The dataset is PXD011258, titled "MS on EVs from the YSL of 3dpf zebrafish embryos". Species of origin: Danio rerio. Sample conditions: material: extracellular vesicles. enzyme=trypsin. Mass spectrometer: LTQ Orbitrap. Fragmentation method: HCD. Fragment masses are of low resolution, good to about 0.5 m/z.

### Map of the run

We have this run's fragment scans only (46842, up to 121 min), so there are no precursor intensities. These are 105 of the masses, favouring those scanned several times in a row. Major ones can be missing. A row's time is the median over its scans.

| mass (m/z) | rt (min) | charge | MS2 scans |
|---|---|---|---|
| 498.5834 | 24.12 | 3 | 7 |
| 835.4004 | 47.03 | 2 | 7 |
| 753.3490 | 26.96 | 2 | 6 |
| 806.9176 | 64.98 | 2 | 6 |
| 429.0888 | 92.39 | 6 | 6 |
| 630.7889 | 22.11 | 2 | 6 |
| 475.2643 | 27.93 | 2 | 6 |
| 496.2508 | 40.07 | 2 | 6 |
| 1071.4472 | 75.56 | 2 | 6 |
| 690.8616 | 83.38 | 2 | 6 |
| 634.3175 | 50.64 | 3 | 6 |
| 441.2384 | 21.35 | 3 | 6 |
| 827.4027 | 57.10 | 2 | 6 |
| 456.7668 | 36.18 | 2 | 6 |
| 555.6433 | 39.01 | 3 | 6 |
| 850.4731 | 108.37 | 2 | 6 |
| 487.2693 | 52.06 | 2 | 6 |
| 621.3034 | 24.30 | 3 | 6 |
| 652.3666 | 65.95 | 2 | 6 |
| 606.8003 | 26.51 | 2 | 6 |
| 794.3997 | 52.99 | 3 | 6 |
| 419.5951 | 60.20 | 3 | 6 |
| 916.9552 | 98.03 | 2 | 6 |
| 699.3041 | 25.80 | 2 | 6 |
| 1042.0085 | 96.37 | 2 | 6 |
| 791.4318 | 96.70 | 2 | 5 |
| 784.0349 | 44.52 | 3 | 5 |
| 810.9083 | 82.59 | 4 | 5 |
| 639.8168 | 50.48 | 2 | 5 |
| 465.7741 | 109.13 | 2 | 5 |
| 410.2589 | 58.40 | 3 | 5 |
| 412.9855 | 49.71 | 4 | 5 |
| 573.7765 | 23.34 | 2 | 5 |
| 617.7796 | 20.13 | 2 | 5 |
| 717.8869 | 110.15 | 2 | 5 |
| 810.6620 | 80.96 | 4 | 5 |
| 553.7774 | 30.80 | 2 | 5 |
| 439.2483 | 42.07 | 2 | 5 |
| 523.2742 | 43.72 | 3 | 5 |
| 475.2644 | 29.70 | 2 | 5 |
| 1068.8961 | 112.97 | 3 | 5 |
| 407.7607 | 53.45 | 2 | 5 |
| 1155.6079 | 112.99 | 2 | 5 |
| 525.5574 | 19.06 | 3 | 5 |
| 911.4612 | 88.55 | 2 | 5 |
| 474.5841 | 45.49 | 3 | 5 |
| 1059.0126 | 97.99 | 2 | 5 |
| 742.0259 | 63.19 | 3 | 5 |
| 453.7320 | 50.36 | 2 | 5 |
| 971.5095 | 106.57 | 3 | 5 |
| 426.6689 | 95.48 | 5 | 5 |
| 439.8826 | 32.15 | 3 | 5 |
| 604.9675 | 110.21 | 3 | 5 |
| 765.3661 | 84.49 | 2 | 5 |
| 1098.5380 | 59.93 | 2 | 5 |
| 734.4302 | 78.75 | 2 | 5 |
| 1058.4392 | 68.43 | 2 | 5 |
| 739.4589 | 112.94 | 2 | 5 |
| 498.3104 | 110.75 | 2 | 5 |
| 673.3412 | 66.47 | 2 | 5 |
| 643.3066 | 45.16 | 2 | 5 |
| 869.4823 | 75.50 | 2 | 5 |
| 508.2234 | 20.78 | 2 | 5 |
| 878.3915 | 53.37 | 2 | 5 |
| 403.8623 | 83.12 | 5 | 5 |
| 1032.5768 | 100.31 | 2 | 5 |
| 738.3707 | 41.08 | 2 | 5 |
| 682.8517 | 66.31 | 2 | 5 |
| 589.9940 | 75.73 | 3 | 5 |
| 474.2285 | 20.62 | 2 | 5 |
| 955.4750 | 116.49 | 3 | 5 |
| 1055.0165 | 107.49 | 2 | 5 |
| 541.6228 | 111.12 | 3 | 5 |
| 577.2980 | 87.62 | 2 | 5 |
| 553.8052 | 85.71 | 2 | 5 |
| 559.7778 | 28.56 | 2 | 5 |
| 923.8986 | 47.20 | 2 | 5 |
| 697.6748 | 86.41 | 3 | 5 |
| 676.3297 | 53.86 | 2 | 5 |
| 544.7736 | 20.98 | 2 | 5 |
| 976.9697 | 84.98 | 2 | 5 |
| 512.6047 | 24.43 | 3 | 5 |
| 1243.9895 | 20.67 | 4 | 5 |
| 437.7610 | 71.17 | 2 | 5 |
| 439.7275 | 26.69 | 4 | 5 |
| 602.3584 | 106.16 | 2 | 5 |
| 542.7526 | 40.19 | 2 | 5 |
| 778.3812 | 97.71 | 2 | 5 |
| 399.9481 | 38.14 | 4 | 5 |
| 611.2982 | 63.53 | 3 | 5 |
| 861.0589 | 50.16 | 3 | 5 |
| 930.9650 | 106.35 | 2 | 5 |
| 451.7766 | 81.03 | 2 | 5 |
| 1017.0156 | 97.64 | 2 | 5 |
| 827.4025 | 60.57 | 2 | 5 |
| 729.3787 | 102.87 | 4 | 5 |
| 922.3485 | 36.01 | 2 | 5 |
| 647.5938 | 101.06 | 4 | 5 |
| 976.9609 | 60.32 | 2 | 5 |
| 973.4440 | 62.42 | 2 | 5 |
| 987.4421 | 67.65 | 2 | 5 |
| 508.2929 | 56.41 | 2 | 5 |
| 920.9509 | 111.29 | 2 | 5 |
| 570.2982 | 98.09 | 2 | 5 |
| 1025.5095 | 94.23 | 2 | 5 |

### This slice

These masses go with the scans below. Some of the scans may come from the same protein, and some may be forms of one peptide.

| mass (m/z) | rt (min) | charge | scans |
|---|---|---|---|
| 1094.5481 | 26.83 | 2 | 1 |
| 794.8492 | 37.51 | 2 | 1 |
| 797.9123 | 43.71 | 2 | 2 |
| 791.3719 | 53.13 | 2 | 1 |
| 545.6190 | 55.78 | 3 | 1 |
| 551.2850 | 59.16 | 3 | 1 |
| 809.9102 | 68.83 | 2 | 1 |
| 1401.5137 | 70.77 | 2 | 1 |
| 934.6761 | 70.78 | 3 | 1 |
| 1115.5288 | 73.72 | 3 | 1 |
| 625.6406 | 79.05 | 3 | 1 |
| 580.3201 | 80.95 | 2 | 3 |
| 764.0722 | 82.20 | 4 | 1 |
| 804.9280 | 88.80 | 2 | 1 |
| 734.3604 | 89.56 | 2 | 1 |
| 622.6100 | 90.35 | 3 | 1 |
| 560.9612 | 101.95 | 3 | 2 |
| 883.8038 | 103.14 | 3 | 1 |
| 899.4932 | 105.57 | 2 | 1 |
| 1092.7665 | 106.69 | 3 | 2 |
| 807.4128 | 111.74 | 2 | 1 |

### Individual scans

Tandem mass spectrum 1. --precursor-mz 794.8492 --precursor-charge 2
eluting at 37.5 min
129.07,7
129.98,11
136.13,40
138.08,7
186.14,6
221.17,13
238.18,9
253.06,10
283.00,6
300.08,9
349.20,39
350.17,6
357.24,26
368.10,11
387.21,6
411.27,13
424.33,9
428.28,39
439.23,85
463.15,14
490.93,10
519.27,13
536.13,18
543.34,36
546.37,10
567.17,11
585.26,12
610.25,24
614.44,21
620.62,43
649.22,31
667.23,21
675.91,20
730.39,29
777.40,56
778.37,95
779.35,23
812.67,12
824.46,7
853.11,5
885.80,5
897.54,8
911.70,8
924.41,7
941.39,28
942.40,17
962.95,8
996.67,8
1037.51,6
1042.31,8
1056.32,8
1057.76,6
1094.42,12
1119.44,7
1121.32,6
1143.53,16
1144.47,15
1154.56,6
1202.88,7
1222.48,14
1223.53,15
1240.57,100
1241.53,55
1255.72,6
Peptide call: YGQPSDYPAGENYK (99%)
Annotation:
m/z 424.33: y3
m/z 610.25: y5
m/z 778.37: y7
m/z 941.39: y8
m/z 1143.53: y10
m/z 1240.57: y11
m/z 620.62: y11²⁺
m/z 221.17: b2
m/z 349.20: b3
m/z 129.07: y1-H2O
m/z 924.41: y8-NH3
m/z 1222.48: y11-H2O
m/z 1223.53: y11-NH3
m/z 675.91: y12-H2O²⁺
m/z 428.28: b4-H2O
m/z 350.17: b3 isotope
m/z 779.35: y7 isotope
m/z 942.40: y8 isotope
m/z 1241.53: y11 isotope

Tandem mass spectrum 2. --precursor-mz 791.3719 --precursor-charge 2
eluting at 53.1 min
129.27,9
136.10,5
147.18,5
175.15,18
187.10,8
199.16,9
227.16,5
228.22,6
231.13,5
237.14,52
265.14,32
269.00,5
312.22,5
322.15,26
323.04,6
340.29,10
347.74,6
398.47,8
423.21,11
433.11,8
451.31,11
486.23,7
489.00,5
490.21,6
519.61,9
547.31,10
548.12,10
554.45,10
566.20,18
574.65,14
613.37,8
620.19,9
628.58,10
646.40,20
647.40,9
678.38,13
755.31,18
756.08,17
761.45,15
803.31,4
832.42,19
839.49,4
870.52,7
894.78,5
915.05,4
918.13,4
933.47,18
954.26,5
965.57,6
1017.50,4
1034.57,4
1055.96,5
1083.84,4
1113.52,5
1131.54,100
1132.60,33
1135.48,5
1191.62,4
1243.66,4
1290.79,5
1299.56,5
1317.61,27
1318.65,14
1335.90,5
Peptide call: TYGEPTTADGVSLDR (99%)
Annotation:
m/z 175.15: y1
m/z 490.21: y4
m/z 646.40: y6
m/z 761.45: y7
m/z 832.42: y8
m/z 933.47: y9
m/z 1034.57: y10
m/z 1131.54: y11
m/z 566.20: y11²⁺
m/z 1317.61: y13
m/z 265.14: b2
m/z 322.15: b3
m/z 451.31: b4
m/z 1017.50: y10-NH3
m/z 1113.52: y11-H2O
m/z 1243.66: y12-NH3
m/z 1299.56: y13-H2O
m/z 433.11: b4-H2O
m/z 803.31: b8-H2O
m/z 237.14: a2
m/z 423.21: a4
m/z 136.10: imm Y
m/z 647.40: y6 isotope
m/z 1132.60: y11 isotope
m/z 1318.65: y13 isotope

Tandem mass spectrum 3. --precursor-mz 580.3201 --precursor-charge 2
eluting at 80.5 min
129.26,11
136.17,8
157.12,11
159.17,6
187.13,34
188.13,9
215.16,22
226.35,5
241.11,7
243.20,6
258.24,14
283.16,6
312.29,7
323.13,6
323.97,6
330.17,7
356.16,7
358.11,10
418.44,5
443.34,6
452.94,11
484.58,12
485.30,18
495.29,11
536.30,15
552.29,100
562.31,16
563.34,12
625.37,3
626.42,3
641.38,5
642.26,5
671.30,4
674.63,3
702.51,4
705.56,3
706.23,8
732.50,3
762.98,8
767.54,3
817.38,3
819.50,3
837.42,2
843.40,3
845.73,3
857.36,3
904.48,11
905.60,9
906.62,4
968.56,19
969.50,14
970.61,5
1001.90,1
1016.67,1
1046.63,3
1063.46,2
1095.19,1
Peptide call: no reliable match

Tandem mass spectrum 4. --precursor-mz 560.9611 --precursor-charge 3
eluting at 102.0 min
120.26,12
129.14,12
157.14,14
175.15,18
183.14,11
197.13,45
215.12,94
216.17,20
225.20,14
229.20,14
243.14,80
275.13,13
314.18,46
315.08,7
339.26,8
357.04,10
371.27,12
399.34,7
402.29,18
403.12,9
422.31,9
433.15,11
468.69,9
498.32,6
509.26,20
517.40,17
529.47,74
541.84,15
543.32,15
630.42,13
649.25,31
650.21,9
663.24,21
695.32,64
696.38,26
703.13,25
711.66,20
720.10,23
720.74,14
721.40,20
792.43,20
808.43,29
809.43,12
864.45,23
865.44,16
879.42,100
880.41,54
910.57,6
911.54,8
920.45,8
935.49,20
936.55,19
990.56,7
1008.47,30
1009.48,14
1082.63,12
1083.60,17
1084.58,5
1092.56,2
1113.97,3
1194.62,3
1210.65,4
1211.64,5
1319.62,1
Peptide call: [-17.0265]-QEDIEEQIDLKPLK (85%)
Annotation:
m/z 1083.60: y9
m/z 721.40: y12²⁺
m/z 711.66: b12²⁺
m/z 129.14: y1-H2O
m/z 1194.62: y10-H2O
m/z 243.14: y4²⁺ or y2-NH3
m/z 357.04: y3 or y6²⁺
m/z 663.24: y11²⁺ or b11²⁺
m/z 1084.58: y9 isotope

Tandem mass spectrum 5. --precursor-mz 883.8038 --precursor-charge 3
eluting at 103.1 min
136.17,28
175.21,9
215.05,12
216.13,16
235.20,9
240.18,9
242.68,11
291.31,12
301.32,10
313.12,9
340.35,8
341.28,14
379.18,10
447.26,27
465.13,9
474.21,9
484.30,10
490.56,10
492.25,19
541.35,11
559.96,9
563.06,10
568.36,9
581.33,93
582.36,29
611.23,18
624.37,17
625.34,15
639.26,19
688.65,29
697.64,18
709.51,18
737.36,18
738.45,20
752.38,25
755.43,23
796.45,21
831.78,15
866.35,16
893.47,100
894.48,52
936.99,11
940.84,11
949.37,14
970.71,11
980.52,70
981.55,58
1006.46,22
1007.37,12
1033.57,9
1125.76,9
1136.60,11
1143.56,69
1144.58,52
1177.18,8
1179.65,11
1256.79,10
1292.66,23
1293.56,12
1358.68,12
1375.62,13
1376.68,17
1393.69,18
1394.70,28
Peptide call: SGAYLFLPDKEATIYSPSQPPVIR (99%)
Annotation:
m/z 175.21: y1
m/z 484.30: y4
m/z 242.68: y4²⁺
m/z 581.33: y5
m/z 291.31: y5²⁺
m/z 709.51: y6
m/z 796.45: y7
m/z 893.47: y8
m/z 447.26: y8²⁺
m/z 980.52: y9
m/z 1143.56: y10
m/z 1256.79: y11
m/z 949.37: y17²⁺
m/z 1136.60: y20²⁺
m/z 216.13: b3
m/z 379.18: b4
m/z 492.25: b5
m/z 639.26: b6
m/z 752.38: b7
m/z 1292.66: b12
m/z 1393.69: b13
m/z 697.64: b13²⁺
m/z 474.21: b5-H2O
m/z 1376.68: b13-NH3
m/z 611.23: b11²⁺ or a6
m/z 136.17: imm Y
m/z 582.36: y5 isotope
m/z 894.48: y8 isotope
m/z 1144.58: y10 isotope
m/z 1293.56: b12 isotope

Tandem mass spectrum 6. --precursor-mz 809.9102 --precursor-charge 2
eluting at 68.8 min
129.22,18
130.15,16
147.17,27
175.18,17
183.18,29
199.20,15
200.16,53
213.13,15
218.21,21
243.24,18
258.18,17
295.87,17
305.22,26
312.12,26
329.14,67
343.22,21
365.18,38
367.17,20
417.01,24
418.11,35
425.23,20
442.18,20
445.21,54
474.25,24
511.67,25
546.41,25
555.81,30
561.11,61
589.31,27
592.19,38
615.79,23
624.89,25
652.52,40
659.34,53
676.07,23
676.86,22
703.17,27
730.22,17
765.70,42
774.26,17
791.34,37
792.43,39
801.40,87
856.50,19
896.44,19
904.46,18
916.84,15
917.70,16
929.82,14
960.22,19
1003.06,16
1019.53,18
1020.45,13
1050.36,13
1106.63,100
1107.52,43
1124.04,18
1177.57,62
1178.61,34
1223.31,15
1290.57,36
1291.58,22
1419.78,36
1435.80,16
Peptide call: AQELASC[+57.0215]EALQLASK (99%)
Annotation:
m/z 147.17: y1
m/z 305.22: y3
m/z 418.11: y4
m/z 546.41: y5
m/z 659.34: y6
m/z 1019.53: y9
m/z 1106.63: y10
m/z 1177.57: y11
m/z 589.31: y11²⁺
m/z 1290.57: y12
m/z 1419.78: y13
m/z 200.16: b2
m/z 329.14: b3
m/z 442.18: b4
m/z 183.18: b2-NH3
m/z 312.12: b3-NH3
m/z 425.23: b4-NH3
m/z 801.40: prec-H2O²⁺
m/z 1020.45: y9 isotope
m/z 1107.52: y10 isotope
m/z 1178.61: y11 isotope
m/z 1291.58: y12 isotope

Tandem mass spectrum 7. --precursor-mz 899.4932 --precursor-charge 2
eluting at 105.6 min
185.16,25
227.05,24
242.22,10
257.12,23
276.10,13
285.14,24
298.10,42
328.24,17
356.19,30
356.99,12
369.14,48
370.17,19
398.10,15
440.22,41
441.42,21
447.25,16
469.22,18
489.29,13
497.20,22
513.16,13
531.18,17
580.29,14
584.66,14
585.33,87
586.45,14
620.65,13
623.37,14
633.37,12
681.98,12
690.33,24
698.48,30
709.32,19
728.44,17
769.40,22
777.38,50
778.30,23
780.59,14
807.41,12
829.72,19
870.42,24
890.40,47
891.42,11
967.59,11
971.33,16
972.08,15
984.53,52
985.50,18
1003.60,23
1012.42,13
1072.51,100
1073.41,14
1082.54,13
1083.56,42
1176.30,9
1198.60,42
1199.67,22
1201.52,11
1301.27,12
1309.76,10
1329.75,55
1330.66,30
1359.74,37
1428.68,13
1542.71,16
Peptide call: IAAGGVMDVNTALPEVLK (99%)
Annotation:
m/z 585.33: y5
m/z 698.48: y6
m/z 769.40: y7
m/z 870.42: y8
m/z 984.53: y9
m/z 1083.56: y10
m/z 1198.60: y11
m/z 1329.75: y12
m/z 1428.68: y13
m/z 1542.71: y15
m/z 807.41: y16²⁺
m/z 185.16: b2
m/z 370.17: b5
m/z 469.22: b6
m/z 242.22: y2-H2O
m/z 1012.42: b11-NH3
m/z 1082.54: b12-H2O
m/z 285.14: a4
m/z 890.40: prec-H2O²⁺
m/z 586.45: y5 isotope
m/z 985.50: y9 isotope
m/z 1199.67: y11 isotope
m/z 1330.66: y12 isotope

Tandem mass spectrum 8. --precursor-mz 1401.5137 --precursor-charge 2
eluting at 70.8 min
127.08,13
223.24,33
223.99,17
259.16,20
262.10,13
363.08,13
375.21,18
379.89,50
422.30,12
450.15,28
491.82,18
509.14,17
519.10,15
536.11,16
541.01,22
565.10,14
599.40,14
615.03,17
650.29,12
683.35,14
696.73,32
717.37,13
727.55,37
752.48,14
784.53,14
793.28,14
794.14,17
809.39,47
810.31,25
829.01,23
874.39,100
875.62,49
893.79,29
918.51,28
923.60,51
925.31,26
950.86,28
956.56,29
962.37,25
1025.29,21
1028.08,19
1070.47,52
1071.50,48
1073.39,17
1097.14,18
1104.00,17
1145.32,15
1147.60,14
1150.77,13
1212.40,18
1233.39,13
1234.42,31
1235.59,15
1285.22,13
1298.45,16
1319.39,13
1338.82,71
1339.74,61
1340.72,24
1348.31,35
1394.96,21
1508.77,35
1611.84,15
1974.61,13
Peptide call: SYEC[+57.0215]SSDC[+57.0215]SDTYNYFNC[+57.0215]C[+57.0215]NSIR (90%)
Annotation:
m/z 375.21: y3
m/z 809.39: y6
m/z 923.60: y7
m/z 1070.47: y8
m/z 1233.39: y9
m/z 1611.84: y12
m/z 1212.40: y19²⁺
m/z 379.89: b3
m/z 223.24: a2
m/z 599.40: a5
m/z 810.31: y6 isotope

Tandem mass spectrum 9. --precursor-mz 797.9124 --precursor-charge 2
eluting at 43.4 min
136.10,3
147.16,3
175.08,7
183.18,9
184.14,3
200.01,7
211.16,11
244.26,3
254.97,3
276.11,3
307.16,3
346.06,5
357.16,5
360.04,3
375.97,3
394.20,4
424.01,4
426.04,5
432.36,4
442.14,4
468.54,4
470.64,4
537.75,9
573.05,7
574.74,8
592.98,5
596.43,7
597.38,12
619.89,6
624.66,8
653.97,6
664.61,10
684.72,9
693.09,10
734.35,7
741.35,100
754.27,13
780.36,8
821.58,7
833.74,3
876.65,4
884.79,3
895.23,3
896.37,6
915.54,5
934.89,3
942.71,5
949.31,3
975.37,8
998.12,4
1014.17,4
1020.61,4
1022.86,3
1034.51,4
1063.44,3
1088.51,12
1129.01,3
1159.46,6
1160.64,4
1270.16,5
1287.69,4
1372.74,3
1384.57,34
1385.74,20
Peptide call: IPPQAITDNNVQER (99%)
Annotation:
m/z 175.08: y1
m/z 975.37: y8
m/z 1088.51: y9
m/z 1159.46: y10
m/z 1287.69: y11
m/z 1384.57: y12
m/z 693.09: y12²⁺
m/z 741.35: y13²⁺
m/z 211.16: b2
m/z 183.18: a2
m/z 1160.64: y10 isotope
m/z 1385.74: y12 isotope

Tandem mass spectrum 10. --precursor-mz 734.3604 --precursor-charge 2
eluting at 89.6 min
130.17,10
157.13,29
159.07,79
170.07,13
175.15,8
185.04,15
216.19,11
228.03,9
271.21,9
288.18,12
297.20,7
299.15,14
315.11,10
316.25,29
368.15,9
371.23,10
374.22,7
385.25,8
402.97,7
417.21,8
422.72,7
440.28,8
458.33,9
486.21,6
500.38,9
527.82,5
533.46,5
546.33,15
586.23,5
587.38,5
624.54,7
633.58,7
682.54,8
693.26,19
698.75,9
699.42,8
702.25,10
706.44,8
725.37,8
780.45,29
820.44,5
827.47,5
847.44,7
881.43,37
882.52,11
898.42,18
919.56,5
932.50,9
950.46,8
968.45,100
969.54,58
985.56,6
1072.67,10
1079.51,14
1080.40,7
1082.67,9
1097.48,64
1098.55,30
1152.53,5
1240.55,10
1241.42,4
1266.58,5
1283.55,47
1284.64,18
Peptide call: AIWESTSFELER (98%)
Annotation:
m/z 175.15: y1
m/z 417.21: y3
m/z 546.33: y4
m/z 693.26: y5
m/z 780.45: y6
m/z 881.43: y7
m/z 968.45: y8
m/z 1097.48: y9
m/z 1283.55: y10
m/z 698.75: y11²⁺
m/z 185.04: b2
m/z 371.23: b3
m/z 500.38: b4
m/z 587.38: b5
m/z 950.46: y8-H2O
m/z 1079.51: y9-H2O
m/z 1266.58: y10-NH3
m/z 157.13: a2 or y1-H2O
m/z 725.37: prec-H2O²⁺
m/z 159.07: imm W
m/z 882.52: y7 isotope
m/z 969.54: y8 isotope
m/z 1098.55: y9 isotope
m/z 1284.64: y10 isotope

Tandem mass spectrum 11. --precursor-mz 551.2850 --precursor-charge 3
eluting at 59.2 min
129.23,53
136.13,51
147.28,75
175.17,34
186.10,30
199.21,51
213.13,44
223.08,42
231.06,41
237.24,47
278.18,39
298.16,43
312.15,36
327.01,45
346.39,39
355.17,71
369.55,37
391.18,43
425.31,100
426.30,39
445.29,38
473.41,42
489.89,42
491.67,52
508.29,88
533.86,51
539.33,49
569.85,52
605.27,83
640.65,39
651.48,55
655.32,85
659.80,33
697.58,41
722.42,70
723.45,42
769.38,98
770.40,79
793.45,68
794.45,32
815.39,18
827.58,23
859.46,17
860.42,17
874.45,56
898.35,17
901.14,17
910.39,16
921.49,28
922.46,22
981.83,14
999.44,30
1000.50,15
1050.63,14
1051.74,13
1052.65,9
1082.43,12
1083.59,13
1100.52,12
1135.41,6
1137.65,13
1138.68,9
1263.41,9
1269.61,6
Peptide call: EEGGAASEQAALILHR (99%)
Annotation:
m/z 175.17: y1
m/z 312.15: y2
m/z 425.31: y3
m/z 651.48: y5
m/z 722.42: y6
m/z 793.45: y7
m/z 921.49: y8
m/z 1050.63: y9
m/z 1137.65: y10
m/z 640.65: y12²⁺
m/z 697.58: y14²⁺
m/z 859.46: b9
m/z 231.06: a2
m/z 605.27: y11²⁺ or b13-H2O²⁺
m/z 426.30: y3 isotope
m/z 723.45: y6 isotope
m/z 794.45: y7 isotope
m/z 1138.68: y10 isotope

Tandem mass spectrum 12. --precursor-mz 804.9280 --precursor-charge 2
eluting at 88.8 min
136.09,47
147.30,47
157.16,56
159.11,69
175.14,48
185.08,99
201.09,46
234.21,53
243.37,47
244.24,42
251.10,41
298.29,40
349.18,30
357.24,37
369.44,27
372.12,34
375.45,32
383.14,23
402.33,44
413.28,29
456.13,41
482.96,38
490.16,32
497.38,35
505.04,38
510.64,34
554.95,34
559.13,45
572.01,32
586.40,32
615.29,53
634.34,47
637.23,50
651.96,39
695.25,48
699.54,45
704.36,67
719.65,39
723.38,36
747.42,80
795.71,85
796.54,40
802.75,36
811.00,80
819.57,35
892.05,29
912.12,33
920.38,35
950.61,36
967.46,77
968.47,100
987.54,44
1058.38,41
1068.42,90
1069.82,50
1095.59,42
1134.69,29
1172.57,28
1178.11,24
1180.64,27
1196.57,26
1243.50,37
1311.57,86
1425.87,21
Peptide call: LALDQTGYLTIADSK (99%)
Annotation:
m/z 147.30: y1
m/z 234.21: y2
m/z 349.18: y3
m/z 634.34: y6
m/z 747.42: y7
m/z 967.46: y9
m/z 1068.42: y10
m/z 1196.57: y11
m/z 1311.57: y12
m/z 185.08: b2
m/z 298.29: b3
m/z 413.28: b4
m/z 699.54: b7
m/z 1172.57: b11-NH3
m/z 157.16: a2
m/z 795.71: prec-H2O²⁺
m/z 136.09: imm Y

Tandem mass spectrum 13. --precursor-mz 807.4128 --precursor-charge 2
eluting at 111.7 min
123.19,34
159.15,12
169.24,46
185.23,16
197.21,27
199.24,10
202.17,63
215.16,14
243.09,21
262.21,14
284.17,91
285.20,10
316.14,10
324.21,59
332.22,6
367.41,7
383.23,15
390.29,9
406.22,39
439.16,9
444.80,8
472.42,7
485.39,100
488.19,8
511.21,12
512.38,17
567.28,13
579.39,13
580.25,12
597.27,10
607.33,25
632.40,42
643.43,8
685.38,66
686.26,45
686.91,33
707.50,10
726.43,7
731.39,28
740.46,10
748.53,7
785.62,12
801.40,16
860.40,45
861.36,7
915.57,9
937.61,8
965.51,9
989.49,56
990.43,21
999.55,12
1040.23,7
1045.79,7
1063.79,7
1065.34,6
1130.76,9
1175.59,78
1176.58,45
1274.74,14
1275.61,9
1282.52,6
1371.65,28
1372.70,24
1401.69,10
Peptide call: LEPVWEEVGAELSR (99%)
Annotation:
m/z 262.21: y2
m/z 632.40: y6
m/z 731.39: y7
m/z 860.40: y8
m/z 989.49: y9
m/z 1175.59: y10
m/z 1274.74: y11
m/z 1371.65: y12
m/z 243.09: b2
m/z 439.16: b4
m/z 579.39: y10-H2O²⁺
m/z 607.33: b5-H2O
m/z 215.16: a2
m/z 597.27: a5
m/z 726.43: a6
m/z 159.15: imm W
m/z 861.36: y8 isotope
m/z 990.43: y9 isotope
m/z 1176.58: y10 isotope
m/z 1275.61: y11 isotope
m/z 1372.70: y12 isotope

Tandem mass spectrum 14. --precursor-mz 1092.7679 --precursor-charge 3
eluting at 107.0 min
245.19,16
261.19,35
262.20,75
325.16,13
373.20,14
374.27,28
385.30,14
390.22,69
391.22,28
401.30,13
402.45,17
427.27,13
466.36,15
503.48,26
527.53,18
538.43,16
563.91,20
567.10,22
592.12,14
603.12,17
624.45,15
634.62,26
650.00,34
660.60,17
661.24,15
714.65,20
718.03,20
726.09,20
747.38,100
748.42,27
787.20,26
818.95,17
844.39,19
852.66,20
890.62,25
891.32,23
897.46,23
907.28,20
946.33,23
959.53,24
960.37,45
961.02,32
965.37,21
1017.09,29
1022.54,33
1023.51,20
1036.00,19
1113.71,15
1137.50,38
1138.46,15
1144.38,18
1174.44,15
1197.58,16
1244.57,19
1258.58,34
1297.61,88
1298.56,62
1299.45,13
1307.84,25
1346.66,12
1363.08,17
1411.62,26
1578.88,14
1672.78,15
Peptide call: MELFEGC[+57.0215]NYTGQC[+57.0215]M[+15.9949]ELC[+57.0215]DDC[+57.0215]PFLQSR (90%)
Annotation:
m/z 262.20: y2
m/z 390.22: y3
m/z 503.48: y4
m/z 747.38: y6
m/z 907.28: y7
m/z 1022.54: y8
m/z 1137.50: y9
m/z 1297.61: y10
m/z 261.19: b2
m/z 374.27: b3
m/z 1144.38: b9
m/z 245.19: y2-NH3
m/z 373.20: y3-NH3
m/z 748.42: y6 isotope
m/z 1023.51: y8 isotope
m/z 1138.46: y9 isotope
m/z 1298.56: y10 isotope

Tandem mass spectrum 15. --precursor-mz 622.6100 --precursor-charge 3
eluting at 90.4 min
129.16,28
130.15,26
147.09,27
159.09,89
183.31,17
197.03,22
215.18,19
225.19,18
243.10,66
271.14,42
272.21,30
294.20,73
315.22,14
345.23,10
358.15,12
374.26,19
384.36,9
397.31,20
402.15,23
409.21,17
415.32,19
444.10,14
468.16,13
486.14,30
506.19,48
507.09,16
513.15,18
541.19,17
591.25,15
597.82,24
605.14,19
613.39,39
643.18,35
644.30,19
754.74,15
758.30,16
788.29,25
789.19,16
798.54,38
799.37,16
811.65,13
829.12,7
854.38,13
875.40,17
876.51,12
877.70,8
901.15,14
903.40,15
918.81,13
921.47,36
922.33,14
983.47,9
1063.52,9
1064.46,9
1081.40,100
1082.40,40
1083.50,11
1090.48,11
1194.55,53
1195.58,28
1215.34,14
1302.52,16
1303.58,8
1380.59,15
Peptide call: [+42.0106]-VESGAWIC[+57.0215]YDHPDFK (85%)
Annotation:
m/z 147.09: y1
m/z 294.20: y2
m/z 409.21: y3
m/z 506.19: y4
m/z 643.18: y5
m/z 758.30: y6
m/z 921.47: y7
m/z 1081.40: y8
m/z 541.19: y8²⁺
m/z 1194.55: y9
m/z 597.82: y9²⁺
m/z 1380.59: y10
m/z 754.74: y12²⁺
m/z 798.54: y13²⁺
m/z 271.14: b2
m/z 358.15: b3
m/z 486.14: b5
m/z 129.16: y1-H2O
m/z 903.40: y7-H2O
m/z 468.16: b5-H2O
m/z 384.36: b7-H2O²⁺
m/z 1090.48: b9-H2O
m/z 243.10: a2
m/z 159.09: imm W
m/z 507.09: y4 isotope
m/z 922.33: y7 isotope
m/z 1082.40: y8 isotope
m/z 1195.58: y9 isotope

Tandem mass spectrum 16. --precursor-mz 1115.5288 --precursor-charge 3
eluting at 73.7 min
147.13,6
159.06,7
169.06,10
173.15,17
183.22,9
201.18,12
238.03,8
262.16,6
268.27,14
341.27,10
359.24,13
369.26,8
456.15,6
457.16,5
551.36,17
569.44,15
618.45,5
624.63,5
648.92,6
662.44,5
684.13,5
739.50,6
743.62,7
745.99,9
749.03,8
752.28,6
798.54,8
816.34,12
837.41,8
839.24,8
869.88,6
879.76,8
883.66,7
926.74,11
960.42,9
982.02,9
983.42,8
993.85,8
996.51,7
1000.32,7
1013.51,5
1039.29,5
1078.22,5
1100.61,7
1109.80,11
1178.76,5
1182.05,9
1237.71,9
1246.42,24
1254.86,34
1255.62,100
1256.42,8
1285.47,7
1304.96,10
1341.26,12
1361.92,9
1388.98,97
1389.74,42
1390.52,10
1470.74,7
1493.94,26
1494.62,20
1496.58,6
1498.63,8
Peptide call: TVGTPIPAVPGSTNTGTVPTPDKDSDSMETEDK (90%)
Annotation:
m/z 147.13: y1
m/z 262.16: y2
m/z 752.28: y6
m/z 1496.58: y13
m/z 749.03: y13²⁺
m/z 1254.86: y24²⁺
m/z 837.41: y24³⁺
m/z 1304.96: y25²⁺
m/z 1388.98: y27²⁺
m/z 1493.94: y29²⁺
m/z 996.51: y29³⁺
m/z 201.18: b2
m/z 359.24: b4
m/z 456.15: b5
m/z 569.44: b6
m/z 1178.76: b13
m/z 183.22: b2-H2O
m/z 341.27: b4-H2O
m/z 551.36: b6-H2O
m/z 173.15: a2
m/z 1246.42: y24-H2O²⁺ or y24-NH3²⁺
m/z 1109.80: prec-H2O³⁺

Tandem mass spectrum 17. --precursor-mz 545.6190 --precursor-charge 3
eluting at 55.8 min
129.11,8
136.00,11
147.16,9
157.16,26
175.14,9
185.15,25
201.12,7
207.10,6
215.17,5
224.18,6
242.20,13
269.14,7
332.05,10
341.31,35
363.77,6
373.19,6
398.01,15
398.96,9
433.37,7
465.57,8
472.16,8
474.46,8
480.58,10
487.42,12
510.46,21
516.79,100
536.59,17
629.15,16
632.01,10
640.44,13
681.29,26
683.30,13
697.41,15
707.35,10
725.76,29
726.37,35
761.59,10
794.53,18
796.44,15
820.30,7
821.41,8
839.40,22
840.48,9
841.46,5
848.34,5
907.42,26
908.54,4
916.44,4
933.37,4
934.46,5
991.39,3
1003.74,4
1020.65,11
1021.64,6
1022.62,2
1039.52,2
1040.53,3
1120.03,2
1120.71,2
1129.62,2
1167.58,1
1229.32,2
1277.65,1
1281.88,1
Peptide call: SPGNC[+57.0215]VLLLHGSPQR (99%)
Annotation:
m/z 175.14: y1
m/z 487.42: y4
m/z 681.29: y6
m/z 794.53: y7
m/z 398.01: y7²⁺
m/z 907.42: y8
m/z 1020.65: y9
m/z 640.44: y11²⁺
m/z 697.41: y12²⁺
m/z 465.57: y12³⁺
m/z 726.37: y13²⁺
m/z 516.79: y14³⁺
m/z 185.15: b2
m/z 242.20: b3
m/z 224.18: b3-H2O
m/z 157.16: a2 or y1-H2O
m/z 341.31: y9³⁺ or y6²⁺
m/z 908.54: y8 isotope
m/z 1021.64: y9 isotope

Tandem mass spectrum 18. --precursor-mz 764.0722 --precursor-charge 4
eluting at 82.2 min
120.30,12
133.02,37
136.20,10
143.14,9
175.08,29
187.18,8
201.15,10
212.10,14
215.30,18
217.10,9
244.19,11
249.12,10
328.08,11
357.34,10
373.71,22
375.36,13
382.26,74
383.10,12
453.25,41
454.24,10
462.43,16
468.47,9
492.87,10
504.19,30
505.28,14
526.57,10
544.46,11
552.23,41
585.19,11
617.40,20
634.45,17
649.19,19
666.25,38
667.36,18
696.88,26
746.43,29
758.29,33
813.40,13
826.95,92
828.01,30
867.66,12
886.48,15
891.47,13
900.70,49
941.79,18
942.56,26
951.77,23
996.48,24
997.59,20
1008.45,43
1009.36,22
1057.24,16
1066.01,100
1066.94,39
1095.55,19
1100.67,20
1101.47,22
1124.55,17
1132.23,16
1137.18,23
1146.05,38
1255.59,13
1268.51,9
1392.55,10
Peptide call: IYNRPEMYGHMMEFTDDC[+57.0215]PNVYDR (99%)
Annotation:
m/z 175.08: y1
m/z 453.25: y3
m/z 552.23: y4
m/z 666.25: y5
m/z 382.26: y6²⁺
m/z 1124.55: b9
m/z 1392.55: b11
m/z 696.88: b11²⁺
m/z 826.95: b13²⁺
m/z 900.70: b14²⁺
m/z 634.45: b15³⁺
m/z 1008.45: b16²⁺
m/z 1066.01: b17²⁺
m/z 1146.05: b18²⁺
m/z 649.19: y5-NH3
m/z 886.48: b7-H2O
m/z 891.47: b14-H2O²⁺
m/z 249.12: a2
m/z 136.20: imm Y
m/z 454.24: y3 isotope
m/z 667.36: y5 isotope

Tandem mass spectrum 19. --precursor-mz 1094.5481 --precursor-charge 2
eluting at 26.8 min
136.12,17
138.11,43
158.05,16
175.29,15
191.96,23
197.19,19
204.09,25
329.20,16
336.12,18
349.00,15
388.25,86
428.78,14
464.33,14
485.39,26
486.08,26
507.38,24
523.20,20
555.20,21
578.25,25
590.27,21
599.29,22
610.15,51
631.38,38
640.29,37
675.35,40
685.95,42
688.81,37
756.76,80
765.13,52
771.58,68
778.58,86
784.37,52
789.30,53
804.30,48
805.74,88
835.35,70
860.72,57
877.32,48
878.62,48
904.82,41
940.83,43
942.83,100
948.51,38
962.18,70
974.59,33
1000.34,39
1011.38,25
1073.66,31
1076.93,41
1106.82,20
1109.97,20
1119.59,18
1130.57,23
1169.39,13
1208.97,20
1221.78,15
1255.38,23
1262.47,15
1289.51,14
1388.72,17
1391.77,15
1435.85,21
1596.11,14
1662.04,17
Peptide call: none found

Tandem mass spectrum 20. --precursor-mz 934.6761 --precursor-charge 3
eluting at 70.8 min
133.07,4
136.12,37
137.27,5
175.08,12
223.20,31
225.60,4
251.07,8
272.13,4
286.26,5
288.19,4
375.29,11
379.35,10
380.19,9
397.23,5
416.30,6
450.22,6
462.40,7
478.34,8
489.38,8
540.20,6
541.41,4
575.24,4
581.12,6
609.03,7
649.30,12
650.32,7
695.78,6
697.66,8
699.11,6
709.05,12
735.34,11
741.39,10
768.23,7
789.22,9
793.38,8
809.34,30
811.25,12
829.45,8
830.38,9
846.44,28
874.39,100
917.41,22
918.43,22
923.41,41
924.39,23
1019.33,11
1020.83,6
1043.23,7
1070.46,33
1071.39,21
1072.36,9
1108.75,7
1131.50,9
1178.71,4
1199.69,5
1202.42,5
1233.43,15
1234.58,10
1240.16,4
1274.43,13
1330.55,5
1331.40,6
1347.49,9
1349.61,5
Same neutral mass as scan 8, at another charge and at about the same time. Shared peaks include scan 8's y3, y6, y7, y8 and y9.
Peptide call: SYEC[+57.0215]SSDC[+57.0215]SDTYNYFNC[+57.0215]C[+57.0215]NSIR (99%)
Annotation:
m/z 175.08: y1
m/z 288.19: y2
m/z 375.29: y3
m/z 489.38: y4
m/z 649.30: y5
m/z 809.34: y6
m/z 923.41: y7
m/z 462.40: y7²⁺
m/z 1070.46: y8
m/z 1233.43: y9
m/z 1347.49: y10
m/z 251.07: b2
m/z 540.20: b4
m/z 1330.55: y10-NH3
m/z 811.25: b7-H2O
m/z 1274.43: b11-H2O
m/z 223.20: a2
m/z 136.12: imm Y
m/z 924.39: y7 isotope
m/z 1071.39: y8 isotope
m/z 1234.58: y9 isotope

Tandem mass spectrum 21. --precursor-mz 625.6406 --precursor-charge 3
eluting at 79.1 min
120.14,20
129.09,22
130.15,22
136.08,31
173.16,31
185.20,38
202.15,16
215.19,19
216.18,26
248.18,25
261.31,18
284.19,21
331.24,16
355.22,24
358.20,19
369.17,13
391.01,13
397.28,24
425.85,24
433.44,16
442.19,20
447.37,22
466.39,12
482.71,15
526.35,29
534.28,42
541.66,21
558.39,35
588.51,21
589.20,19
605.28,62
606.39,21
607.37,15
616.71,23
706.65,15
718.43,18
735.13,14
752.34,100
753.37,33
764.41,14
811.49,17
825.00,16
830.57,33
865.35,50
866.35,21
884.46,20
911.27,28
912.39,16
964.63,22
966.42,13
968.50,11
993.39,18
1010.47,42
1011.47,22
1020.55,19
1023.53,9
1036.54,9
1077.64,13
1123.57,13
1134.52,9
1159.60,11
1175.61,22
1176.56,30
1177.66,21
Peptide call: NTDIC[+57.0215]HGLVIFAGNDTK (99%)
Annotation:
m/z 248.18: y2
m/z 534.28: y5
m/z 605.28: y6
m/z 752.34: y7
m/z 865.35: y8
m/z 433.44: y8²⁺
m/z 964.63: y9
m/z 482.71: y9²⁺
m/z 1077.64: y10
m/z 1134.52: y11
m/z 830.57: y15²⁺
m/z 216.18: b2
m/z 331.24: b3
m/z 1010.47: b9
m/z 1123.57: b10
m/z 129.09: y1-H2O
m/z 447.37: b8-H2O²⁺
m/z 120.14: imm F
m/z 606.39: y6 isotope
m/z 753.37: y7 isotope
m/z 866.35: y8 isotope
m/z 1011.47: b9 isotope

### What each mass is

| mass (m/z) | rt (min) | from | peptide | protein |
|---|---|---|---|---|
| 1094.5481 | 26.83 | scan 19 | not assigned | - |
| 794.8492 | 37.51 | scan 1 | YGQPSDYPAGENYK | man2a1 |
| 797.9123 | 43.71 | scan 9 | IPPQAITDNNVQER | man2a1 |
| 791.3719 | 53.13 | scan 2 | TYGEPTTADGVSLDR | atp8b1 |
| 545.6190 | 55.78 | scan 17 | SPGNC[+57.0215]VLLLHGSPQR | mrc2 |
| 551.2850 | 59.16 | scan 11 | EEGGAASEQAALILHR | man2a1 |
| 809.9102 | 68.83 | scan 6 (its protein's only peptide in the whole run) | AQELASC[+57.0215]EALQLASK | si:ch211-1a19.3 (rests on one peptide) |
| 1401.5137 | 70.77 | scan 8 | SYEC[+57.0215]SSDC[+57.0215]SDTYNYFNC[+57.0215]C[+57.0215]NSIR | crygmxl2 |
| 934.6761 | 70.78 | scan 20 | SYEC[+57.0215]SSDC[+57.0215]SDTYNYFNC[+57.0215]C[+57.0215]NSIR | crygmxl2 |
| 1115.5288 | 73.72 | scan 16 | TVGTPIPAVPGSTNTGTVPTPDKDSDSMETEDK | psmd1 |
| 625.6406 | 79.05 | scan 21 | NTDIC[+57.0215]HGLVIFAGNDTK | atp8b1 |
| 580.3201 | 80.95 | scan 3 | not assigned | - |
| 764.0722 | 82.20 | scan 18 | IYNRPEMYGHMMEFTDDC[+57.0215]PNVYDR | crygmxl2 |
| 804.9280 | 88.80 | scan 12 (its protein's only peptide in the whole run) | LALDQTGYLTIADSK | si:dkey-182g1.2 (rests on one peptide) |
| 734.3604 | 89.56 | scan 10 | AIWESTSFELER | pfas |
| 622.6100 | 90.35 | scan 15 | [+42.0106]-VESGAWIC[+57.0215]YDHPDFK | crygnb |
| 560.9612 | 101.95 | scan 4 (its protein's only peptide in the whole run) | [-17.0265]-QEDIEEQIDLKPLK | Uncharacterized protein (A0ACD6B817) (rests on one peptide) |
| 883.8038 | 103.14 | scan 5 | SGAYLFLPDKEATIYSPSQPPVIR | man2a1 |
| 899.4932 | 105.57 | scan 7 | IAAGGVMDVNTALPEVLK | rps12 |
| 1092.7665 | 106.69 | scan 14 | MELFEGC[+57.0215]NYTGQC[+57.0215]M[+15.9949]ELC[+57.0215]DDC[+57.0215]PFLQSR | crygnb |
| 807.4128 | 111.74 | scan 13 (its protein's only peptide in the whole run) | LEPVWEEVGAELSR | tmx3b (rests on one peptide) |

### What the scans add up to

- Scans 1, 5, 9 and 11: 4 peptides of Alpha-mannosidase (man2a1, A0A0R4IVS5). These scans cover residues 384-397, 543-556, 811-834 and 1063-1078 of its 1150 residues.
- Scans 2 and 21: 2 peptides of Phospholipid-transporting ATPase (atp8b1, E7FFK0). These scans cover residues 296-312 and 469-483 of its 1249 residues.
- Scans 8, 18 and 20: 2 peptides of Crystallin, gamma MX,-like 2 (crygmxl2, Q4VBU2). These scans cover residues 16-37 and 93-116 of its 176 residues.
- Scans 14 and 15: 2 peptides of Gamma-crystallin N-B (crygnb, Q6DGY7). These scans cover residues 44-58 and 97-122 of its 183 residues.